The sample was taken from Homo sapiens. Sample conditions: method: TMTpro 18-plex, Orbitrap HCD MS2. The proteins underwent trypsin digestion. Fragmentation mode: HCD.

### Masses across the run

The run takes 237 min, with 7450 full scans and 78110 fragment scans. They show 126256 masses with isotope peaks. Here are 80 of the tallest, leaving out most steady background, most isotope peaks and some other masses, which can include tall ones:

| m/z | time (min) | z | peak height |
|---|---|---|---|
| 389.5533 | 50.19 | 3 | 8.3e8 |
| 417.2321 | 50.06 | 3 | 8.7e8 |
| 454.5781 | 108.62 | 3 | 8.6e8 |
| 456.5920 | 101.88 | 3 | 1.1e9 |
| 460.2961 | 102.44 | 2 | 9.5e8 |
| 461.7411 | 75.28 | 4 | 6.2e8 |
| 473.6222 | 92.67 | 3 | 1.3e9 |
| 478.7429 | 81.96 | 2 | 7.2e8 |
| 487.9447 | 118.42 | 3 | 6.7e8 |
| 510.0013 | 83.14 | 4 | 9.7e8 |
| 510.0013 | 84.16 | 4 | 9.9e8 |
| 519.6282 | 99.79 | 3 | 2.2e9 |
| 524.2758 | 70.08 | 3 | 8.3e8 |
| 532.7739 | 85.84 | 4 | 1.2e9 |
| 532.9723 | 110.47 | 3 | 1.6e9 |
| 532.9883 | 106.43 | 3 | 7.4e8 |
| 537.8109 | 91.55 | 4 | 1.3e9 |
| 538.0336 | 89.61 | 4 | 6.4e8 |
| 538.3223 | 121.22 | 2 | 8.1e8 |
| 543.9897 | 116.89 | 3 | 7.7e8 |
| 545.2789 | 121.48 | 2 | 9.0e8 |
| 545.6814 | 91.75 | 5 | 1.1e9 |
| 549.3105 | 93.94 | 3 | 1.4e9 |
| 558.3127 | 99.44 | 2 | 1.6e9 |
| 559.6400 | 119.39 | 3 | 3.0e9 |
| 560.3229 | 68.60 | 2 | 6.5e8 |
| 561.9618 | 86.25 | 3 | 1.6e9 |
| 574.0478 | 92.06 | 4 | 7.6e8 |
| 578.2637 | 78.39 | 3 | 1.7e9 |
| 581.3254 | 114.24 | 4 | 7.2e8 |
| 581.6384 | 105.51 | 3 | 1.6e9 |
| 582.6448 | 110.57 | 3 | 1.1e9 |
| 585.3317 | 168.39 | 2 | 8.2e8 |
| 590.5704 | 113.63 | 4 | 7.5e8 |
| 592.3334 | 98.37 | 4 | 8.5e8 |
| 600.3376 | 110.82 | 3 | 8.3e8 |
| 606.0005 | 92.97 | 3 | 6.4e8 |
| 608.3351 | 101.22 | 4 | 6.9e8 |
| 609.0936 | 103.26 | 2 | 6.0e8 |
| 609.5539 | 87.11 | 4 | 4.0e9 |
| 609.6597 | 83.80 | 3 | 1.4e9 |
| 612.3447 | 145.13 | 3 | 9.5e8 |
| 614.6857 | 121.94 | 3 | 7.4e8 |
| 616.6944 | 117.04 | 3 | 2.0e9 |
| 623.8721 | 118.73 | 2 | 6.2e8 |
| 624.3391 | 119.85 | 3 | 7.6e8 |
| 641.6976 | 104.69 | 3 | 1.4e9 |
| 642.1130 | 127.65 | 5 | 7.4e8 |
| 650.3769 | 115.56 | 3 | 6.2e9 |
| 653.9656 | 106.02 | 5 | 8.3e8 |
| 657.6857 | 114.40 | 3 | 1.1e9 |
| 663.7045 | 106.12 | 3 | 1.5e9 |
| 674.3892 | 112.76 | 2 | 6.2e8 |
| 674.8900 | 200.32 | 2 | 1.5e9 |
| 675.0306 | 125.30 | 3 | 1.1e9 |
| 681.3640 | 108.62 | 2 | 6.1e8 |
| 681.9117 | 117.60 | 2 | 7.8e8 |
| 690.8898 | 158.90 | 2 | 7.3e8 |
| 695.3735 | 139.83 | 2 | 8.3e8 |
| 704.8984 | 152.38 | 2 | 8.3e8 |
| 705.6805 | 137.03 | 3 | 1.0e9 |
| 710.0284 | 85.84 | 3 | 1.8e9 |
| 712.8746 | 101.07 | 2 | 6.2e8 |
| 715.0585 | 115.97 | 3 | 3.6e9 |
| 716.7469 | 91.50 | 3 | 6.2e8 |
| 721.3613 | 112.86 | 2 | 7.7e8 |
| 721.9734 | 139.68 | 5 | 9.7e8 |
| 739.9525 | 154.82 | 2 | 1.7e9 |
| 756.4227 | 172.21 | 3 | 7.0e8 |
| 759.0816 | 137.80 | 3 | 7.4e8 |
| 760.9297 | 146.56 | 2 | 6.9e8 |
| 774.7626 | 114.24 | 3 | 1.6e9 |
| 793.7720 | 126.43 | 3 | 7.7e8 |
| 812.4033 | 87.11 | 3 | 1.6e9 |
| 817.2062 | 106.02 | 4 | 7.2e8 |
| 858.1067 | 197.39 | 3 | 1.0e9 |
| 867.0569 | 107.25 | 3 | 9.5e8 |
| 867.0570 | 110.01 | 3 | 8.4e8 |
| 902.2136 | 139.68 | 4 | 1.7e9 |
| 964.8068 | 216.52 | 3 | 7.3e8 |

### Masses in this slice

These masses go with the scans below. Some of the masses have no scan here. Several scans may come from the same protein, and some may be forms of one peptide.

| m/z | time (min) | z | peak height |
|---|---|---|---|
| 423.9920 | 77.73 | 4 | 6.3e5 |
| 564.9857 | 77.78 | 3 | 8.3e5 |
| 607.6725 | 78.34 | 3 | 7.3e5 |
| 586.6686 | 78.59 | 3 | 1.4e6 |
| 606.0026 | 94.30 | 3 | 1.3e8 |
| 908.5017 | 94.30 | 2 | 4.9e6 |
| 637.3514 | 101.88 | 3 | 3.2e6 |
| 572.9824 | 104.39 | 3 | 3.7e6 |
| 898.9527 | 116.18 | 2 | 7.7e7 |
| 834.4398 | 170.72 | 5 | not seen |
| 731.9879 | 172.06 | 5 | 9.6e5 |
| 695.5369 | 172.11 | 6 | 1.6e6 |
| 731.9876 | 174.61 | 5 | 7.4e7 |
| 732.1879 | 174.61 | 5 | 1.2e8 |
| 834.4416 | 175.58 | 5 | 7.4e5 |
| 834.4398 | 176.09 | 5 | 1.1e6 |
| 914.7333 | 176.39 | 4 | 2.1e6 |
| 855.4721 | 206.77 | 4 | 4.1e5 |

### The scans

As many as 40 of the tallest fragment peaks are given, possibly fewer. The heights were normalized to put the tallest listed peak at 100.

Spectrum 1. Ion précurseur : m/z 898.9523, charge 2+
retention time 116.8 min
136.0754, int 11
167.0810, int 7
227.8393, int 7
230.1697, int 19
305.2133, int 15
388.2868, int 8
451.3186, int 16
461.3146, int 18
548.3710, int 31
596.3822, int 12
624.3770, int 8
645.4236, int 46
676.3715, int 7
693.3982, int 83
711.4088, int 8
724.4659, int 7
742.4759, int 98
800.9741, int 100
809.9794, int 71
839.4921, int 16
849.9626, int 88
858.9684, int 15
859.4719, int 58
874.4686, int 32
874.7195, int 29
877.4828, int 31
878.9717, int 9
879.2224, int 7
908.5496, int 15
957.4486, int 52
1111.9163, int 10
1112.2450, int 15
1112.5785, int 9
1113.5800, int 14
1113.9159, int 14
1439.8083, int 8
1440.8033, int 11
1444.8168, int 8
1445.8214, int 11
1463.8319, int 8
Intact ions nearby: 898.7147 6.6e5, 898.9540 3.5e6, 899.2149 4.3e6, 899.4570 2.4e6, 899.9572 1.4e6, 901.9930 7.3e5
ID: (tmtpro)-RYS(ph)PS(ph)PPPK(tmtpro)
Estimated probability: 99%
Fragment ions: imm(Y) at 136.0754; intact tag at 305.2133; y1 at 451.3186; b1 at 461.3146; y2 at 548.3710; a2 at 596.3822; b2 at 624.3770; y3 at 645.4236; b3-98 at 693.3982; y4-18 at 724.4659; y4 at 742.4759; prec-98^2 at 849.9626; y6-98 at 908.5496; b5-98 at 957.4486

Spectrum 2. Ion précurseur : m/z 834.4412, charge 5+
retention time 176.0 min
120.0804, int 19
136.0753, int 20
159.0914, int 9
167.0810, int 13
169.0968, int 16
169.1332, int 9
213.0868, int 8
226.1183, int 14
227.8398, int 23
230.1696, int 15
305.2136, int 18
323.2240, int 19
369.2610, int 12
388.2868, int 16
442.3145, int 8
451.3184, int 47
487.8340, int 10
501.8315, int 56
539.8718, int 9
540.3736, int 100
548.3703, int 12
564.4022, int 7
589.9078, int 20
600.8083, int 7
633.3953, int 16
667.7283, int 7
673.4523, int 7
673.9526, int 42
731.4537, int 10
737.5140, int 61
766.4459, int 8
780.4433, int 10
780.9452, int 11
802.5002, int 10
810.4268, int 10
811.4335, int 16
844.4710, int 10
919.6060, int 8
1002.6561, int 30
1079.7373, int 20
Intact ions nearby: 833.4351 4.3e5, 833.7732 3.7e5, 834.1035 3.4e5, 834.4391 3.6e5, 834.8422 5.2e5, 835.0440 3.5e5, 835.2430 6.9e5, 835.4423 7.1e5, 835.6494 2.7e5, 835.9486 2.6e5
ID: (tmtpro)-K(tmtpro)PPAPPS(ph)PVQSQS(ph)PSTNWS(ph)PAVPVK(tmtpro)K(tmtpro)
Estimated probability: 35%
Alternatives: (tmtpro)-K(tmtpro)PPAPPS(ph)PVQSQS(ph)PS(ph)TNWSPAVPVK(tmtpro)K(tmtpro) - 15%; (tmtpro)-K(tmtpro)PPAPPS(ph)PVQSQSPS(ph)TNWS(ph)PAVPVK(tmtpro)K(tmtpro) - 10%; (tmtpro)-K(tmtpro)PPAPPS(ph)PVQS(ph)QSPSTNWS(ph)PAVPVK(tmtpro)K(tmtpro) - 5%; something unlisted - 35%
Fragment ions (first sequence): imm(W) at 159.0914; internal-PA at 169.0968; intact tag at 305.2136; b1^2 at 369.2610; y2^2 at 442.3145; y1 at 451.3184; b4^2 at 501.8315; y4^2 at 540.3736; y5^2 at 589.9078; b7-98^2 at 633.3953; y24^5 at 667.7283; y7^2 at 673.9526; b9-98^2 at 731.4537; b1 at 737.5140; b9^2 at 780.4433; b9^2+i at 780.9452; b10^2 at 844.4710; b4 at 1002.6561; y4 at 1079.7373

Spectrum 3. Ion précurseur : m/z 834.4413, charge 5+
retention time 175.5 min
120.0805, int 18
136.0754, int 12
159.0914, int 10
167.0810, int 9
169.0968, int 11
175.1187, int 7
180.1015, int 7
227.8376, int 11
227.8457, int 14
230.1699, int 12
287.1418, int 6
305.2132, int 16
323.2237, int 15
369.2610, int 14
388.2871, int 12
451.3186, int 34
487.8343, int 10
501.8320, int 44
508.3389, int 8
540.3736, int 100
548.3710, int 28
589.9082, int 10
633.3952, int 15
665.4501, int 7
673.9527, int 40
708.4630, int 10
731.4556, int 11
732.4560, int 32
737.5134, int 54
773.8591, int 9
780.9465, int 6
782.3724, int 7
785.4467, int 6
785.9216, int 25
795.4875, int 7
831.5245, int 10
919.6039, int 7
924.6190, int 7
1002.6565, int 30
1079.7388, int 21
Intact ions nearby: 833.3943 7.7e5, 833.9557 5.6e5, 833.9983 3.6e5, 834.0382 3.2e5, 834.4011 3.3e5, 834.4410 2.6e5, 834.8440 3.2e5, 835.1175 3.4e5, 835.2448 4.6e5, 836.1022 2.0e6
ID: (tmtpro)-K(tmtpro)PPAPPS(ph)PVQSQS(ph)PSTNWS(ph)PAVPVK(tmtpro)K(tmtpro)
Estimated probability: 50%
Alternatives: (tmtpro)-K(tmtpro)PPAPPS(ph)PVQSQSPS(ph)TNWS(ph)PAVPVK(tmtpro)K(tmtpro) - 15%; (tmtpro)-K(tmtpro)PPAPPS(ph)PVQS(ph)QSPSTNWS(ph)PAVPVK(tmtpro)K(tmtpro) - 10%; (tmtpro)-K(tmtpro)PPAPPS(ph)PVQSQSPST(ph)NWS(ph)PAVPVK(tmtpro)K(tmtpro) - 5%; something unlisted - 20%
Fragment ions (first sequence): imm(W) at 159.0914; internal-PA at 169.0968; intact tag at 305.2132; b1^2 at 369.2610; y1 at 451.3186; b4^2 at 501.8320; y4^2 at 540.3736; y5^2 at 589.9082; b7-98^2 at 633.3952; y7^2 at 673.9527; y8-98^2 at 708.4630; b9-98^2 at 731.4556; b1 at 737.5134; b10-98^2 at 795.4875; b4 at 1002.6565; y4 at 1079.7388

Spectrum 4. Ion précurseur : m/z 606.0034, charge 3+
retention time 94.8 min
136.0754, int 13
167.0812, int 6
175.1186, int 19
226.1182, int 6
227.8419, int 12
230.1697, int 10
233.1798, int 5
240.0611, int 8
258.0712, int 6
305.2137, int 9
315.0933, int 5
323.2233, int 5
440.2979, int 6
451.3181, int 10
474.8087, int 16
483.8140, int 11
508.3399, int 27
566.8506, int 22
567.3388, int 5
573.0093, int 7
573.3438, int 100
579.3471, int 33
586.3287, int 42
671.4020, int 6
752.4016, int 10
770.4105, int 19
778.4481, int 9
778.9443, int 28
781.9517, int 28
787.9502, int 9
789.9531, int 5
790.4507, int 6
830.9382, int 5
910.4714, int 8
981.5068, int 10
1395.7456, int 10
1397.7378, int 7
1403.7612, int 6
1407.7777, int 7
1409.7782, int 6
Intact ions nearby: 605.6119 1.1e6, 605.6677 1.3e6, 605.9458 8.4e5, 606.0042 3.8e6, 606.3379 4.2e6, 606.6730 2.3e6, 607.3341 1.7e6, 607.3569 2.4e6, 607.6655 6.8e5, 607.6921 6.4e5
ID: (tmtpro)-K(tmtpro)AAS(ph)PSPQSVR
Estimated probability: 90%
Alternatives: (tmtpro)-K(tmtpro)AASPS(ph)PQSVR - 5%
Fragment ions (first sequence): y1 at 175.1186; internal-PQ at 226.1182; intact tag at 305.2137; b3^2 at 440.2979; b4-98^2 at 474.8087; b6-98^2 at 566.8506; prec-98^3 at 573.3438; y5 at 586.3287; y7-18 at 752.4016; y7 at 770.4105; y9-98 at 910.4714; y10-98 at 981.5068

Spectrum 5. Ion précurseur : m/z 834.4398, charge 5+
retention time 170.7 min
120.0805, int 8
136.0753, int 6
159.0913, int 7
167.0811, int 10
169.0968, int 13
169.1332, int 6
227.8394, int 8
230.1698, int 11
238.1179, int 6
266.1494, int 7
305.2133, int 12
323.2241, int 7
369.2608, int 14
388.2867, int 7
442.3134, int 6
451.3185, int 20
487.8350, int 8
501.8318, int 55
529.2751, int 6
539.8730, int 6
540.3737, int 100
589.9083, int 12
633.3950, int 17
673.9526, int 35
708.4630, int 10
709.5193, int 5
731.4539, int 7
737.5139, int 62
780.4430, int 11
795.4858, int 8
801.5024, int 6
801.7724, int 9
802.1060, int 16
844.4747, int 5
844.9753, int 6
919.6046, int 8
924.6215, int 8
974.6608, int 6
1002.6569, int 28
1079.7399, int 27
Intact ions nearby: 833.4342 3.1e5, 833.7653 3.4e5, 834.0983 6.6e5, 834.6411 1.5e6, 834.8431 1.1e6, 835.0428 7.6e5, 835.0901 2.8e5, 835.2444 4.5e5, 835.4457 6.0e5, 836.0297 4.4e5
ID: (tmtpro)-K(tmtpro)PPAPPS(ph)PVQSQS(ph)PSTNWS(ph)PAVPVK(tmtpro)K(tmtpro)
Estimated probability: 55%
Alternatives: (tmtpro)-K(tmtpro)PPAPPS(ph)PVQSQSPS(ph)TNWS(ph)PAVPVK(tmtpro)K(tmtpro) - 15%; (tmtpro)-K(tmtpro)PPAPPS(ph)PVQS(ph)QSPSTNWS(ph)PAVPVK(tmtpro)K(tmtpro) - 5%; (tmtpro)-K(tmtpro)PPAPPS(ph)PVQSQSPST(ph)NWS(ph)PAVPVK(tmtpro)K(tmtpro) - 5%
Fragment ions (first sequence): imm(W) at 159.0913; internal-PA at 169.0968; internal-PPA at 266.1494; intact tag at 305.2133; b1^2 at 369.2608; y2^2 at 442.3134; y1 at 451.3185; b4^2 at 501.8318; y4^2 at 540.3737; y5^2 at 589.9083; b7-98^2 at 633.3950; y7^2 at 673.9526; y8-98^2 at 708.4630; a1 at 709.5193; b9-98^2 at 731.4539; b1 at 737.5139; b9^2 at 780.4430; b10-98^2 at 795.4858; y9-98^2 at 801.5024; b10^2 at 844.4747; b10^2+i at 844.9753; a4 at 974.6608; b4 at 1002.6569; y4 at 1079.7399

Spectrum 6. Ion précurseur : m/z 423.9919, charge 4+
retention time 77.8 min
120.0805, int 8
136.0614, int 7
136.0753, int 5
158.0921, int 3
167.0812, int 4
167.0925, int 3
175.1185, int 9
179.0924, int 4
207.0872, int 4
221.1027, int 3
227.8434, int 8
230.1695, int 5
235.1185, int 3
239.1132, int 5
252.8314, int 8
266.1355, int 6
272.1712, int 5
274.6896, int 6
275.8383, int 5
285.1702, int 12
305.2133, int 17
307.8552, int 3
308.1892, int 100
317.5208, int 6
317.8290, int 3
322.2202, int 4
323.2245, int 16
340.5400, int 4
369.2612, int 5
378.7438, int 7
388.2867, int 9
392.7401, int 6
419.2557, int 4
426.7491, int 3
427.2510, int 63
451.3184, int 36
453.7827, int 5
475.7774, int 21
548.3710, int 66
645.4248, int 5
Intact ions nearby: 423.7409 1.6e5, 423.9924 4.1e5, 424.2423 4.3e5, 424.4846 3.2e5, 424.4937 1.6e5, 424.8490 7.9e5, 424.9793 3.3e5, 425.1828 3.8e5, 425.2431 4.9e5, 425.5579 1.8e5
ID: (tmtpro)-RVSHS(ph)PPPK(tmtpro)
Estimated probability: 95%
Fragment ions: y2^2 at 274.6896; intact tag at 305.2133; b5^3 at 317.8290; b4^2 at 392.7401; b5-98^2 at 427.2510; y1 at 451.3184; b6-98^2 at 475.7774; y2 at 548.3710; y3 at 645.4248

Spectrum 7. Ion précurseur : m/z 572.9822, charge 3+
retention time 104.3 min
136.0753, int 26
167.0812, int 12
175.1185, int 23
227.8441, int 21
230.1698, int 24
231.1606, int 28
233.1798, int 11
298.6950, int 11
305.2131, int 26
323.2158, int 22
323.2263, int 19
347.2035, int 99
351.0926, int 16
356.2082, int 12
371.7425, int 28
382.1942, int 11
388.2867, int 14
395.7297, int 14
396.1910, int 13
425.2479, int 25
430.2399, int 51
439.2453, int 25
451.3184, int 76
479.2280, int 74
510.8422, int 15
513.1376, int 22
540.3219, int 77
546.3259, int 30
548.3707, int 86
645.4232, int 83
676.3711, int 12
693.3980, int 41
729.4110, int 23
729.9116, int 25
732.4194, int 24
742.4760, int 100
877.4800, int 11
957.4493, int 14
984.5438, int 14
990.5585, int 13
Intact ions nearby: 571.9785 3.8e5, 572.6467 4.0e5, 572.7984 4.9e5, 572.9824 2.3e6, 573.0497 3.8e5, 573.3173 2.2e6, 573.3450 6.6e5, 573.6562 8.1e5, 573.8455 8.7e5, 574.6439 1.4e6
Compared with scan 1, the neutral mass is about 79.97 Da lighter. Shared peaks include scan 1's y1, y2, y3 and y4.
ID: (tmtpro)-RYS(ph)PSPPPK(tmtpro)
Estimated probability: 99%
Fragment ions: imm(Y) at 136.0753; b1^2 at 231.1606; intact tag at 305.2131; y3^2 at 323.2158; b3-98^2 at 347.2035; y4^2 at 371.7425; b4-98^2 at 395.7297; b3^2 at 396.1910; b5-98^2 at 439.2453; y1 at 451.3184; b5-18^2 at 479.2280; prec-98^3 at 540.3219; y2 at 548.3707; y3 at 645.4232; b3-98 at 693.3980; y4 at 742.4760; b5-98 at 877.4800; b5-18 at 957.4493

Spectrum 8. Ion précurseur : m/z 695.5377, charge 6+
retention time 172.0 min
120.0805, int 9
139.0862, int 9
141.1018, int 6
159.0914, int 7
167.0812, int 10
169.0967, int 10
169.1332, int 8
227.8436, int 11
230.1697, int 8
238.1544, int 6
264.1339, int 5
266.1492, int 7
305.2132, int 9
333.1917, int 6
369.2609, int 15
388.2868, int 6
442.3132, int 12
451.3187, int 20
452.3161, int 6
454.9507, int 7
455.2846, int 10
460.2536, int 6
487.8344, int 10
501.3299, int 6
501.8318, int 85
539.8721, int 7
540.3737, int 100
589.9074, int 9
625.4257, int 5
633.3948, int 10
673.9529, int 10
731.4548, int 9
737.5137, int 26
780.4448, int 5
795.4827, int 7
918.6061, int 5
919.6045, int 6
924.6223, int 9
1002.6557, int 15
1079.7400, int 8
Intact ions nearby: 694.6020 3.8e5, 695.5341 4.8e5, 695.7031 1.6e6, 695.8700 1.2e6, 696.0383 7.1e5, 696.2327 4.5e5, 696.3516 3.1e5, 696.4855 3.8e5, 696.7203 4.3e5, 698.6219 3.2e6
ID: (tmtpro)-K(tmtpro)PPAPPS(ph)PVQSQS(ph)PSTNWS(ph)PAVPVK(tmtpro)K(tmtpro)
Estimated probability: 35%
Alternatives: (tmtpro)-K(tmtpro)PPAPPS(ph)PVQSQS(ph)PS(ph)TNWSPAVPVK(tmtpro)K(tmtpro) - 15%; (tmtpro)-K(tmtpro)PPAPPS(ph)PVQSQSPS(ph)TNWS(ph)PAVPVK(tmtpro)K(tmtpro) - 10%; (tmtpro)-K(tmtpro)PPAPPS(ph)PVQS(ph)QS(ph)PSTNWSPAVPVK(tmtpro)K(tmtpro) - 5%; something unlisted - 35%
Fragment ions (first sequence): internal-PA-28 at 141.1018; imm(W) at 159.0914; internal-PA at 169.0967; internal-PPA at 266.1492; intact tag at 305.2132; b1^2 at 369.2609; y2^2 at 442.3132; y1 at 451.3187; internal-PPAPP at 460.2536; b4^2 at 501.8318; y4^2 at 540.3737; y5^2 at 589.9074; y6^2 at 625.4257; b7-98^2 at 633.3948; y7^2 at 673.9529; b9-98^2 at 731.4548; b1 at 737.5137; b9^2 at 780.4448; b10-98^2 at 795.4827; b4 at 1002.6557; y4 at 1079.7400

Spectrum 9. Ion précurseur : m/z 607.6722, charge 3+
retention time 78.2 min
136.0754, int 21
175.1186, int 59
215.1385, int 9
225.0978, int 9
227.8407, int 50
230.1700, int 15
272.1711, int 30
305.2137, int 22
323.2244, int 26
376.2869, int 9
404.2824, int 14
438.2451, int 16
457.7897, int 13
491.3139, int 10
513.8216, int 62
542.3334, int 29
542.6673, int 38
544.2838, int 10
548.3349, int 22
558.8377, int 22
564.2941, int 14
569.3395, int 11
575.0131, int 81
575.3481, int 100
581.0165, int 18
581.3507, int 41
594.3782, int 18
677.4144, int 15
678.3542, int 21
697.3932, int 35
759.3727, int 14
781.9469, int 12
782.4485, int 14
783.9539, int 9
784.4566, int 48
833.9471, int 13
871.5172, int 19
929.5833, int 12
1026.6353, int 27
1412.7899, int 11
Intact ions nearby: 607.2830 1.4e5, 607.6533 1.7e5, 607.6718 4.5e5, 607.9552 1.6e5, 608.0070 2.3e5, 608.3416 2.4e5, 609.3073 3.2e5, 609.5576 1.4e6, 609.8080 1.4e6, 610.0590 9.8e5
ID: (tmtpro)-VSHS(ph)PPPK(tmtpro)QR
Estimated probability: 99%
Fragment ions: y1 at 175.1186; intact tag at 305.2137; a1 at 376.2869; b1 at 404.2824; b2 at 491.3139; y6^2 at 513.8216; y7-98^2 at 548.3349; prec-98^3 at 575.0131; prec-98^3+i at 575.3481; b4-98 at 697.3932; y5 at 929.5833; y6 at 1026.6353

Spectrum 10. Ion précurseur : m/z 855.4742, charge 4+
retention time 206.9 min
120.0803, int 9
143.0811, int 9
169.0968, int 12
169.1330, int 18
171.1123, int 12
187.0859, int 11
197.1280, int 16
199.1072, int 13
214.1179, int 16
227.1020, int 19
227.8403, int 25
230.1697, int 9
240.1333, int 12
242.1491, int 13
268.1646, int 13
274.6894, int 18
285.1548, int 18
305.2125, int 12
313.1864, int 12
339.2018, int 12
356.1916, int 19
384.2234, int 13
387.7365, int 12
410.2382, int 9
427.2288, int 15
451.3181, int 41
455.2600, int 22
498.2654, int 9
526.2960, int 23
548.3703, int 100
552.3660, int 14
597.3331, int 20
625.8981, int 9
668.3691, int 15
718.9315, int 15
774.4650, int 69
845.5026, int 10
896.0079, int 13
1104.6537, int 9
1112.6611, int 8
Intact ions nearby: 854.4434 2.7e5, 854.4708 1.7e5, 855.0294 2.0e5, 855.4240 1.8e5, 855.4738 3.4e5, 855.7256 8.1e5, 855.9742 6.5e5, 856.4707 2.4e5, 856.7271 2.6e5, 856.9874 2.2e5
ID: AVAAAAAAAVTPAAIAAATTTLAQEEPVAAPEPK(tmtpro)
Estimated probability: 90%
Fragment ions: internal-AA at 143.0811; internal-PA at 169.0968; internal-PV-28 at 169.1330; b2 at 171.1123; internal-PV at 197.1280; internal-TP at 199.1072; internal-AAA at 214.1179; internal-EP at 227.1020; internal-PAA at 240.1333; b3 at 242.1491; internal-PVA at 268.1646; y2^2 at 274.6894; internal-AAAA at 285.1548; intact tag at 305.2125; b4 at 313.1864; internal-PVAA at 339.2018; b5 at 384.2234; y4^2 at 387.7365; y1 at 451.3181; b6 at 455.2600; b7 at 526.2960; y2 at 548.3703; b8 at 597.3331; b9 at 668.3691; y4 at 774.4650; y5 at 845.5026; y8 at 1112.6611

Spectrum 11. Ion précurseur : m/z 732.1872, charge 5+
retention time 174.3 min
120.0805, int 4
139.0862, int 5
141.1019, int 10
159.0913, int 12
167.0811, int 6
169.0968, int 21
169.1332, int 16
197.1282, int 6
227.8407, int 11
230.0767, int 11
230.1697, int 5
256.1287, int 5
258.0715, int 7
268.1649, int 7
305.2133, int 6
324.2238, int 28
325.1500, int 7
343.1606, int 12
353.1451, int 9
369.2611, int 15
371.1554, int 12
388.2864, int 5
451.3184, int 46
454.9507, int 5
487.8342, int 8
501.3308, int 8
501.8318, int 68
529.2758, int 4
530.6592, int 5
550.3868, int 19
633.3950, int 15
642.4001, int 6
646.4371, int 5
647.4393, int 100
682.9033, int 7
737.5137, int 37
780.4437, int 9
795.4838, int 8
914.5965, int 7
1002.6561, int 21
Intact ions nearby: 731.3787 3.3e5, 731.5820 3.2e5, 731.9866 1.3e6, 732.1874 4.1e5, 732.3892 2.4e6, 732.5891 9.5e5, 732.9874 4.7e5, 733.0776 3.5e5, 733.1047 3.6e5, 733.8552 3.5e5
ID: (tmtpro)-K(tmtpro)PPAPPS(ph)PVQSQSPSTNWS(ph)PAVPVK(tmtpro) isolated at M+1
Estimated probability: 45%
Alternatives: (tmtpro)-K(tmtpro)PPAPPS(ph)PVQSQS(ph)PSTNWSPAVPVK(tmtpro) isolated at M+1 - 30%; (tmtpro)-K(tmtpro)PPAPPS(ph)PVQSQSPS(ph)TNWSPAVPVK(tmtpro) isolated at M+1 - 5%; something unlisted - 20%
Fragment ions (first sequence): internal-PA-28 at 141.1019; imm(W) at 159.0913; internal-PA at 169.0968; internal-PV-28 at 169.1332; internal-PV at 197.1282; internal-PAV at 268.1649; intact tag at 305.2133; y3^2 at 324.2238; b1^2 at 369.2611; y1 at 451.3184; b4^2 at 501.8318; y2 at 550.3868; b7-98^2 at 633.3950; y3 at 647.4393; b1 at 737.5137; b9^2 at 780.4437; b10-98^2 at 795.4838; y6 at 914.5965; b4 at 1002.6561

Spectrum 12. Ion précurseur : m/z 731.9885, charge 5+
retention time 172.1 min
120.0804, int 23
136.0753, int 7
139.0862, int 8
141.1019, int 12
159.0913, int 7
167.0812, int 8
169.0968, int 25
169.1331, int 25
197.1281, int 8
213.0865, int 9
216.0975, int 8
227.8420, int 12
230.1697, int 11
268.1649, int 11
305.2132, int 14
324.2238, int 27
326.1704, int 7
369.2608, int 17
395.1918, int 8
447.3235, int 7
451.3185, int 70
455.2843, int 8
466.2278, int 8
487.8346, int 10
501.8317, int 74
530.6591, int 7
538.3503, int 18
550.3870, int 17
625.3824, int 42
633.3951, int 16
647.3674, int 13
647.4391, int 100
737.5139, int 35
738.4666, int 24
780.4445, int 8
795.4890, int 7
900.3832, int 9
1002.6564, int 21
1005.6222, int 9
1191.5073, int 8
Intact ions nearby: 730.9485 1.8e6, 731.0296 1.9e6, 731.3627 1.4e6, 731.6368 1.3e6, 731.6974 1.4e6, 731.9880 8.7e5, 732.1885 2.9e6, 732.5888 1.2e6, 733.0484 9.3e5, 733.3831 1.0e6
ID: (tmtpro)-K(tmtpro)PPAPPS(ph)PVQSQSPSTNWS(ph)PAVPVK(tmtpro)
Estimated probability: 50%
Alternatives: (tmtpro)-K(tmtpro)PPAPPS(ph)PVQSQS(ph)PSTNWSPAVPVK(tmtpro) - 25%; (tmtpro)-K(tmtpro)PPAPPS(ph)PVQSQSPS(ph)TNWSPAVPVK(tmtpro) - 5%; something unlisted - 20%
Fragment ions (first sequence): internal-PA-28 at 141.1019; imm(W) at 159.0913; internal-PA at 169.0968; internal-PV-28 at 169.1331; internal-PV at 197.1281; internal-QS at 216.0975; internal-PAV at 268.1649; intact tag at 305.2132; y3^2 at 324.2238; b1^2 at 369.2608; y1 at 451.3185; b4^2 at 501.8317; y2 at 550.3870; b7-98^2 at 633.3951; y3 at 647.4391; b1 at 737.5139; b9^2 at 780.4445; b10-98^2 at 795.4890; b4 at 1002.6564

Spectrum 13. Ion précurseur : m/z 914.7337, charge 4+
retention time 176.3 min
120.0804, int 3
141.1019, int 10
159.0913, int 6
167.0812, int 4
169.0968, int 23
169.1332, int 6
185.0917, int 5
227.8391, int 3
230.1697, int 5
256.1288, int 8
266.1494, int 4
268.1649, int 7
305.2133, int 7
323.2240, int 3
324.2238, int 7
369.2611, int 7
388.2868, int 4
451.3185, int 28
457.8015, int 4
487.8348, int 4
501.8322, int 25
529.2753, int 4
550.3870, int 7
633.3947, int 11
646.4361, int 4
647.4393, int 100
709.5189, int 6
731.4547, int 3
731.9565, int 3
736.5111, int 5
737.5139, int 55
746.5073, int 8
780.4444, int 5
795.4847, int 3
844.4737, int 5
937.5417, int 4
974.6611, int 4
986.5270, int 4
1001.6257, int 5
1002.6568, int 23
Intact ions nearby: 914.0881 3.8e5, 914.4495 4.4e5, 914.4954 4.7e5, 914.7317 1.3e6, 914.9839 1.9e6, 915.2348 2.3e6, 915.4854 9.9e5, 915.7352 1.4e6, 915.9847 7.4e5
ID: (tmtpro)-K(tmtpro)PPAPPS(ph)PVQSQS(ph)PSTNWSPAVPVK(tmtpro)
Estimated probability: 85%
Alternatives: (tmtpro)-K(tmtpro)PPAPPS(ph)PVQS(ph)QSPSTNWSPAVPVK(tmtpro) - 10%
Fragment ions (first sequence): internal-PA-28 at 141.1019; imm(W) at 159.0913; internal-PS-18 at 167.0812; internal-PA at 169.0968; internal-PS at 185.0917; internal-SPA at 256.1288; internal-PPA at 266.1494; internal-PAV at 268.1649; intact tag at 305.2133; y3^2 at 324.2238; b1^2 at 369.2611; y1 at 451.3185; y6^2 at 457.8015; b4^2 at 501.8322; y2 at 550.3870; b7-98^2 at 633.3947; y3 at 647.4393; a1 at 709.5189; b9-98^2 at 731.4547; b9-98^2+i at 731.9565; b1 at 737.5139; y4 at 746.5073; b9^2 at 780.4444; b10-98^2 at 795.4847; b10^2 at 844.4737; a4 at 974.6611; b13-98^2 at 986.5270; y7 at 1001.6257; b4 at 1002.6568

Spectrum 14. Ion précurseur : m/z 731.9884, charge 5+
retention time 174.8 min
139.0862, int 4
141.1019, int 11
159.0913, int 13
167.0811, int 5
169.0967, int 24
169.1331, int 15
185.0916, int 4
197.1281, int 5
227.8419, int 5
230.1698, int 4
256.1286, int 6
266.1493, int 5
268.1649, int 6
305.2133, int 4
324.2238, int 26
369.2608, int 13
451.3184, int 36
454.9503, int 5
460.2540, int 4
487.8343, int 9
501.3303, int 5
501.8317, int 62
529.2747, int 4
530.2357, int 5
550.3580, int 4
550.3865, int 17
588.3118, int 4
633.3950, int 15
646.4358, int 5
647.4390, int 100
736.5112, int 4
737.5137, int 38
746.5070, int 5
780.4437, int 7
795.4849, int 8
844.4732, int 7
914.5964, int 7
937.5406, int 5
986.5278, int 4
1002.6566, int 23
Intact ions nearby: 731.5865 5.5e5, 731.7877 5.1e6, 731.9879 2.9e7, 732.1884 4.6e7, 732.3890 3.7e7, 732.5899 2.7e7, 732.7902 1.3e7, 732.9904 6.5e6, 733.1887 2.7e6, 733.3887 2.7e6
Same neutral mass as scan 13, in a different charge state. Recurring here: that scan's b4^2, b9^2, b10^2, y1, y2, y3, y3^2 and y4.
ID: (tmtpro)-K(tmtpro)PPAPPS(ph)PVQSQS(ph)PSTNWSPAVPVK(tmtpro)
Estimated probability: 65%
Alternatives: (tmtpro)-K(tmtpro)PPAPPS(ph)PVQSQSPSTNWS(ph)PAVPVK(tmtpro) - 20%; (tmtpro)-K(tmtpro)PPAPPS(ph)PVQS(ph)QSPSTNWSPAVPVK(tmtpro) - 10%
Fragment ions (first sequence): internal-PA-28 at 141.1019; imm(W) at 159.0913; internal-PS-18 at 167.0811; internal-PA at 169.0967; internal-PV-28 at 169.1331; internal-PS at 185.0916; internal-PV at 197.1281; internal-SPA at 256.1286; internal-PPA at 266.1493; internal-PAV at 268.1649; intact tag at 305.2133; y3^2 at 324.2238; b1^2 at 369.2608; y1 at 451.3184; internal-PPAPP at 460.2540; b4^2 at 501.8317; b5^2 at 550.3580; y2 at 550.3865; b7-98^2 at 633.3950; y3 at 647.4390; b1 at 737.5137; y4 at 746.5070; b9^2 at 780.4437; b10-98^2 at 795.4849; b10^2 at 844.4732; y6 at 914.5964; b13-98^2 at 986.5278; b4 at 1002.6566

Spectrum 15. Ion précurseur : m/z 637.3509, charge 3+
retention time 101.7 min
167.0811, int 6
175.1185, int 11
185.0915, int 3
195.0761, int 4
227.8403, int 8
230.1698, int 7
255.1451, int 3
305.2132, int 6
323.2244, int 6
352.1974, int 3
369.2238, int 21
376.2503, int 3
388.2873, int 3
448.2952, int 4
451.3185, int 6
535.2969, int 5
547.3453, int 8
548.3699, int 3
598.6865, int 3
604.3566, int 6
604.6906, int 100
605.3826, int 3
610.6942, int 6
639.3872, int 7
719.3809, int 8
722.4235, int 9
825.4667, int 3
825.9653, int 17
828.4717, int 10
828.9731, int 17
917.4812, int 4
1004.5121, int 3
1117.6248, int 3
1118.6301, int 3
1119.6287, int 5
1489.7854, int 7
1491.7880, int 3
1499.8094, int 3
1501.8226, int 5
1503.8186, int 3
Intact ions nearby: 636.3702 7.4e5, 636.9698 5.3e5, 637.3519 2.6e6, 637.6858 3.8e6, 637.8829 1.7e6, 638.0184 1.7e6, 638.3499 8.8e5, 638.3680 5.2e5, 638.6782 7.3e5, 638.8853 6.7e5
ID: (tmtpro)-AK(tmtpro)SPTPSPS(ph)PPR
Estimated probability: 95%
Fragment ions: internal-SP-18 at 167.0811; y1 at 175.1185; internal-SP at 185.0915; y2-17 at 255.1451; intact tag at 305.2132; y3-17 at 352.1974; y3 at 369.2238; b1 at 376.2503; b3^2 at 448.2952; y5-98 at 535.2969; b5^2 at 547.3453; prec-98^3 at 604.6906; b7^2 at 639.3872; y7-98 at 719.3809; b9-98^2 at 722.4235; y9-98 at 917.4812; y10-98 at 1004.5121

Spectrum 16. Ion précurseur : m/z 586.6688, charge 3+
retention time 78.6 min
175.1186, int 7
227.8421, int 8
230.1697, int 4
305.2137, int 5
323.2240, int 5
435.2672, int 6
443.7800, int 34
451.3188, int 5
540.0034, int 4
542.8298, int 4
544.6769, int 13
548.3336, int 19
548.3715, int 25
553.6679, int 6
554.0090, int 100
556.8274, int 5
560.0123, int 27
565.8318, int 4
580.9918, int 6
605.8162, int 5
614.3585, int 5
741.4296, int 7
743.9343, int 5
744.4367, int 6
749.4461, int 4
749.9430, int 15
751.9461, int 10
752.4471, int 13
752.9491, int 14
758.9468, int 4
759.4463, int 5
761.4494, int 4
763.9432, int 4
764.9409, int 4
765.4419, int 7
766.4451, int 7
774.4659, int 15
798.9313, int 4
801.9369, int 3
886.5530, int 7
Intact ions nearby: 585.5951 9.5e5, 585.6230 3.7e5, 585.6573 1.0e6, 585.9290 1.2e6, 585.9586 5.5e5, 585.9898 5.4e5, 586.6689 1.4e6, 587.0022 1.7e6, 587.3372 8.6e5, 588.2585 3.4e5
ID: (tmtpro)-RVSRT(ph)PEPK(tmtpro)
Estimated probability: 80%
Alternatives: (tmtpro)-RVS(ph)RTPEPK(tmtpro) - 10%
Fragment ions (first sequence): intact tag at 305.2137; b5-98^2 at 443.7800; y1 at 451.3188; y2 at 548.3715; prec-98^3 at 554.0090; b7-98^2 at 556.8274; prec-17^3 at 580.9918; b7^2 at 605.8162; y4 at 774.4659; b5-98 at 886.5530

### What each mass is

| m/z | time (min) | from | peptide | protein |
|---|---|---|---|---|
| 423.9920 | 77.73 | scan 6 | (tmtpro)-RVSHS(ph)PPPK(tmtpro) | SRRM1 |
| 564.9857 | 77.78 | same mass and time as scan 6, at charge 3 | (tmtpro)-RVSHS(ph)PPPK(tmtpro) | SRRM1 |
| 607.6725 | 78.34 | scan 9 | (tmtpro)-VSHS(ph)PPPK(tmtpro)QR | SRRM1 |
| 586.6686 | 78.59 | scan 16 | (tmtpro)-RVSRT(ph)PEPK(tmtpro) (site uncertain) | SRRM1 |
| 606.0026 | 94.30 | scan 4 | (tmtpro)-K(tmtpro)AAS(ph)PSPQSVR (site uncertain) | SRRM1 |
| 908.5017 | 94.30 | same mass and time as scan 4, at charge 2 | (tmtpro)-K(tmtpro)AAS(ph)PSPQSVR (site uncertain) | SRRM1 |
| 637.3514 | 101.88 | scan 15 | (tmtpro)-AK(tmtpro)SPTPSPS(ph)PPR | SRRM1 |
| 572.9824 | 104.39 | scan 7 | (tmtpro)-RYS(ph)PSPPPK(tmtpro) | SRRM1 |
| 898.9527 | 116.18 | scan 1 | (tmtpro)-RYS(ph)PS(ph)PPPK(tmtpro) | SRRM1 |
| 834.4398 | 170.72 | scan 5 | (tmtpro)-K(tmtpro)PPAPPS(ph)PVQSQS(ph)PSTNWS(ph)PAVPVK(tmtpro)K(tmtpro) (site uncertain) | SRRM1 |
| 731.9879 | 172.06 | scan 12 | (tmtpro)-K(tmtpro)PPAPPS(ph)PVQSQSPSTNWS(ph)PAVPVK(tmtpro) (only a guess) | SRRM1, if the peptide is right |
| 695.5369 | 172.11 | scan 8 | (tmtpro)-K(tmtpro)PPAPPS(ph)PVQSQS(ph)PSTNWS(ph)PAVPVK(tmtpro)K(tmtpro) (only a guess) | SRRM1, if the peptide is right |
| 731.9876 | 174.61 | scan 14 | (tmtpro)-K(tmtpro)PPAPPS(ph)PVQSQS(ph)PSTNWSPAVPVK(tmtpro) (site uncertain) | SRRM1 |
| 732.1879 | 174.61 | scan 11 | (tmtpro)-K(tmtpro)PPAPPS(ph)PVQSQSPSTNWS(ph)PAVPVK(tmtpro) isolated at M+1 (only a guess) | SRRM1, if the peptide is right |
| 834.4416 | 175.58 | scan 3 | (tmtpro)-K(tmtpro)PPAPPS(ph)PVQSQS(ph)PSTNWS(ph)PAVPVK(tmtpro)K(tmtpro) (site uncertain) | SRRM1 |
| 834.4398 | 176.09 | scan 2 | (tmtpro)-K(tmtpro)PPAPPS(ph)PVQSQS(ph)PSTNWS(ph)PAVPVK(tmtpro)K(tmtpro) (only a guess) | SRRM1, if the peptide is right |
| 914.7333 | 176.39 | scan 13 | (tmtpro)-K(tmtpro)PPAPPS(ph)PVQSQS(ph)PSTNWSPAVPVK(tmtpro) (site uncertain) | SRRM1 |
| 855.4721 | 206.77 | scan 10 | AVAAAAAAAVTPAAIAAATTTLAQEEPVAAPEPK(tmtpro) | SRRM1 |

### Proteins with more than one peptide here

- Scans 1, 3, 4, 5, 6, 7, 9, 10, 13, 14, 15 and 16: 9 peptides of Serine/arginine repetitive matrix protein 1 (SRRM1, Q8IYB3). These scans cover residues 603-611, 634-644, 723-731, 735-745, 763-800 and 836-869 of its 904 residues. Scans 2, 8, 11 and 12 may belong here too.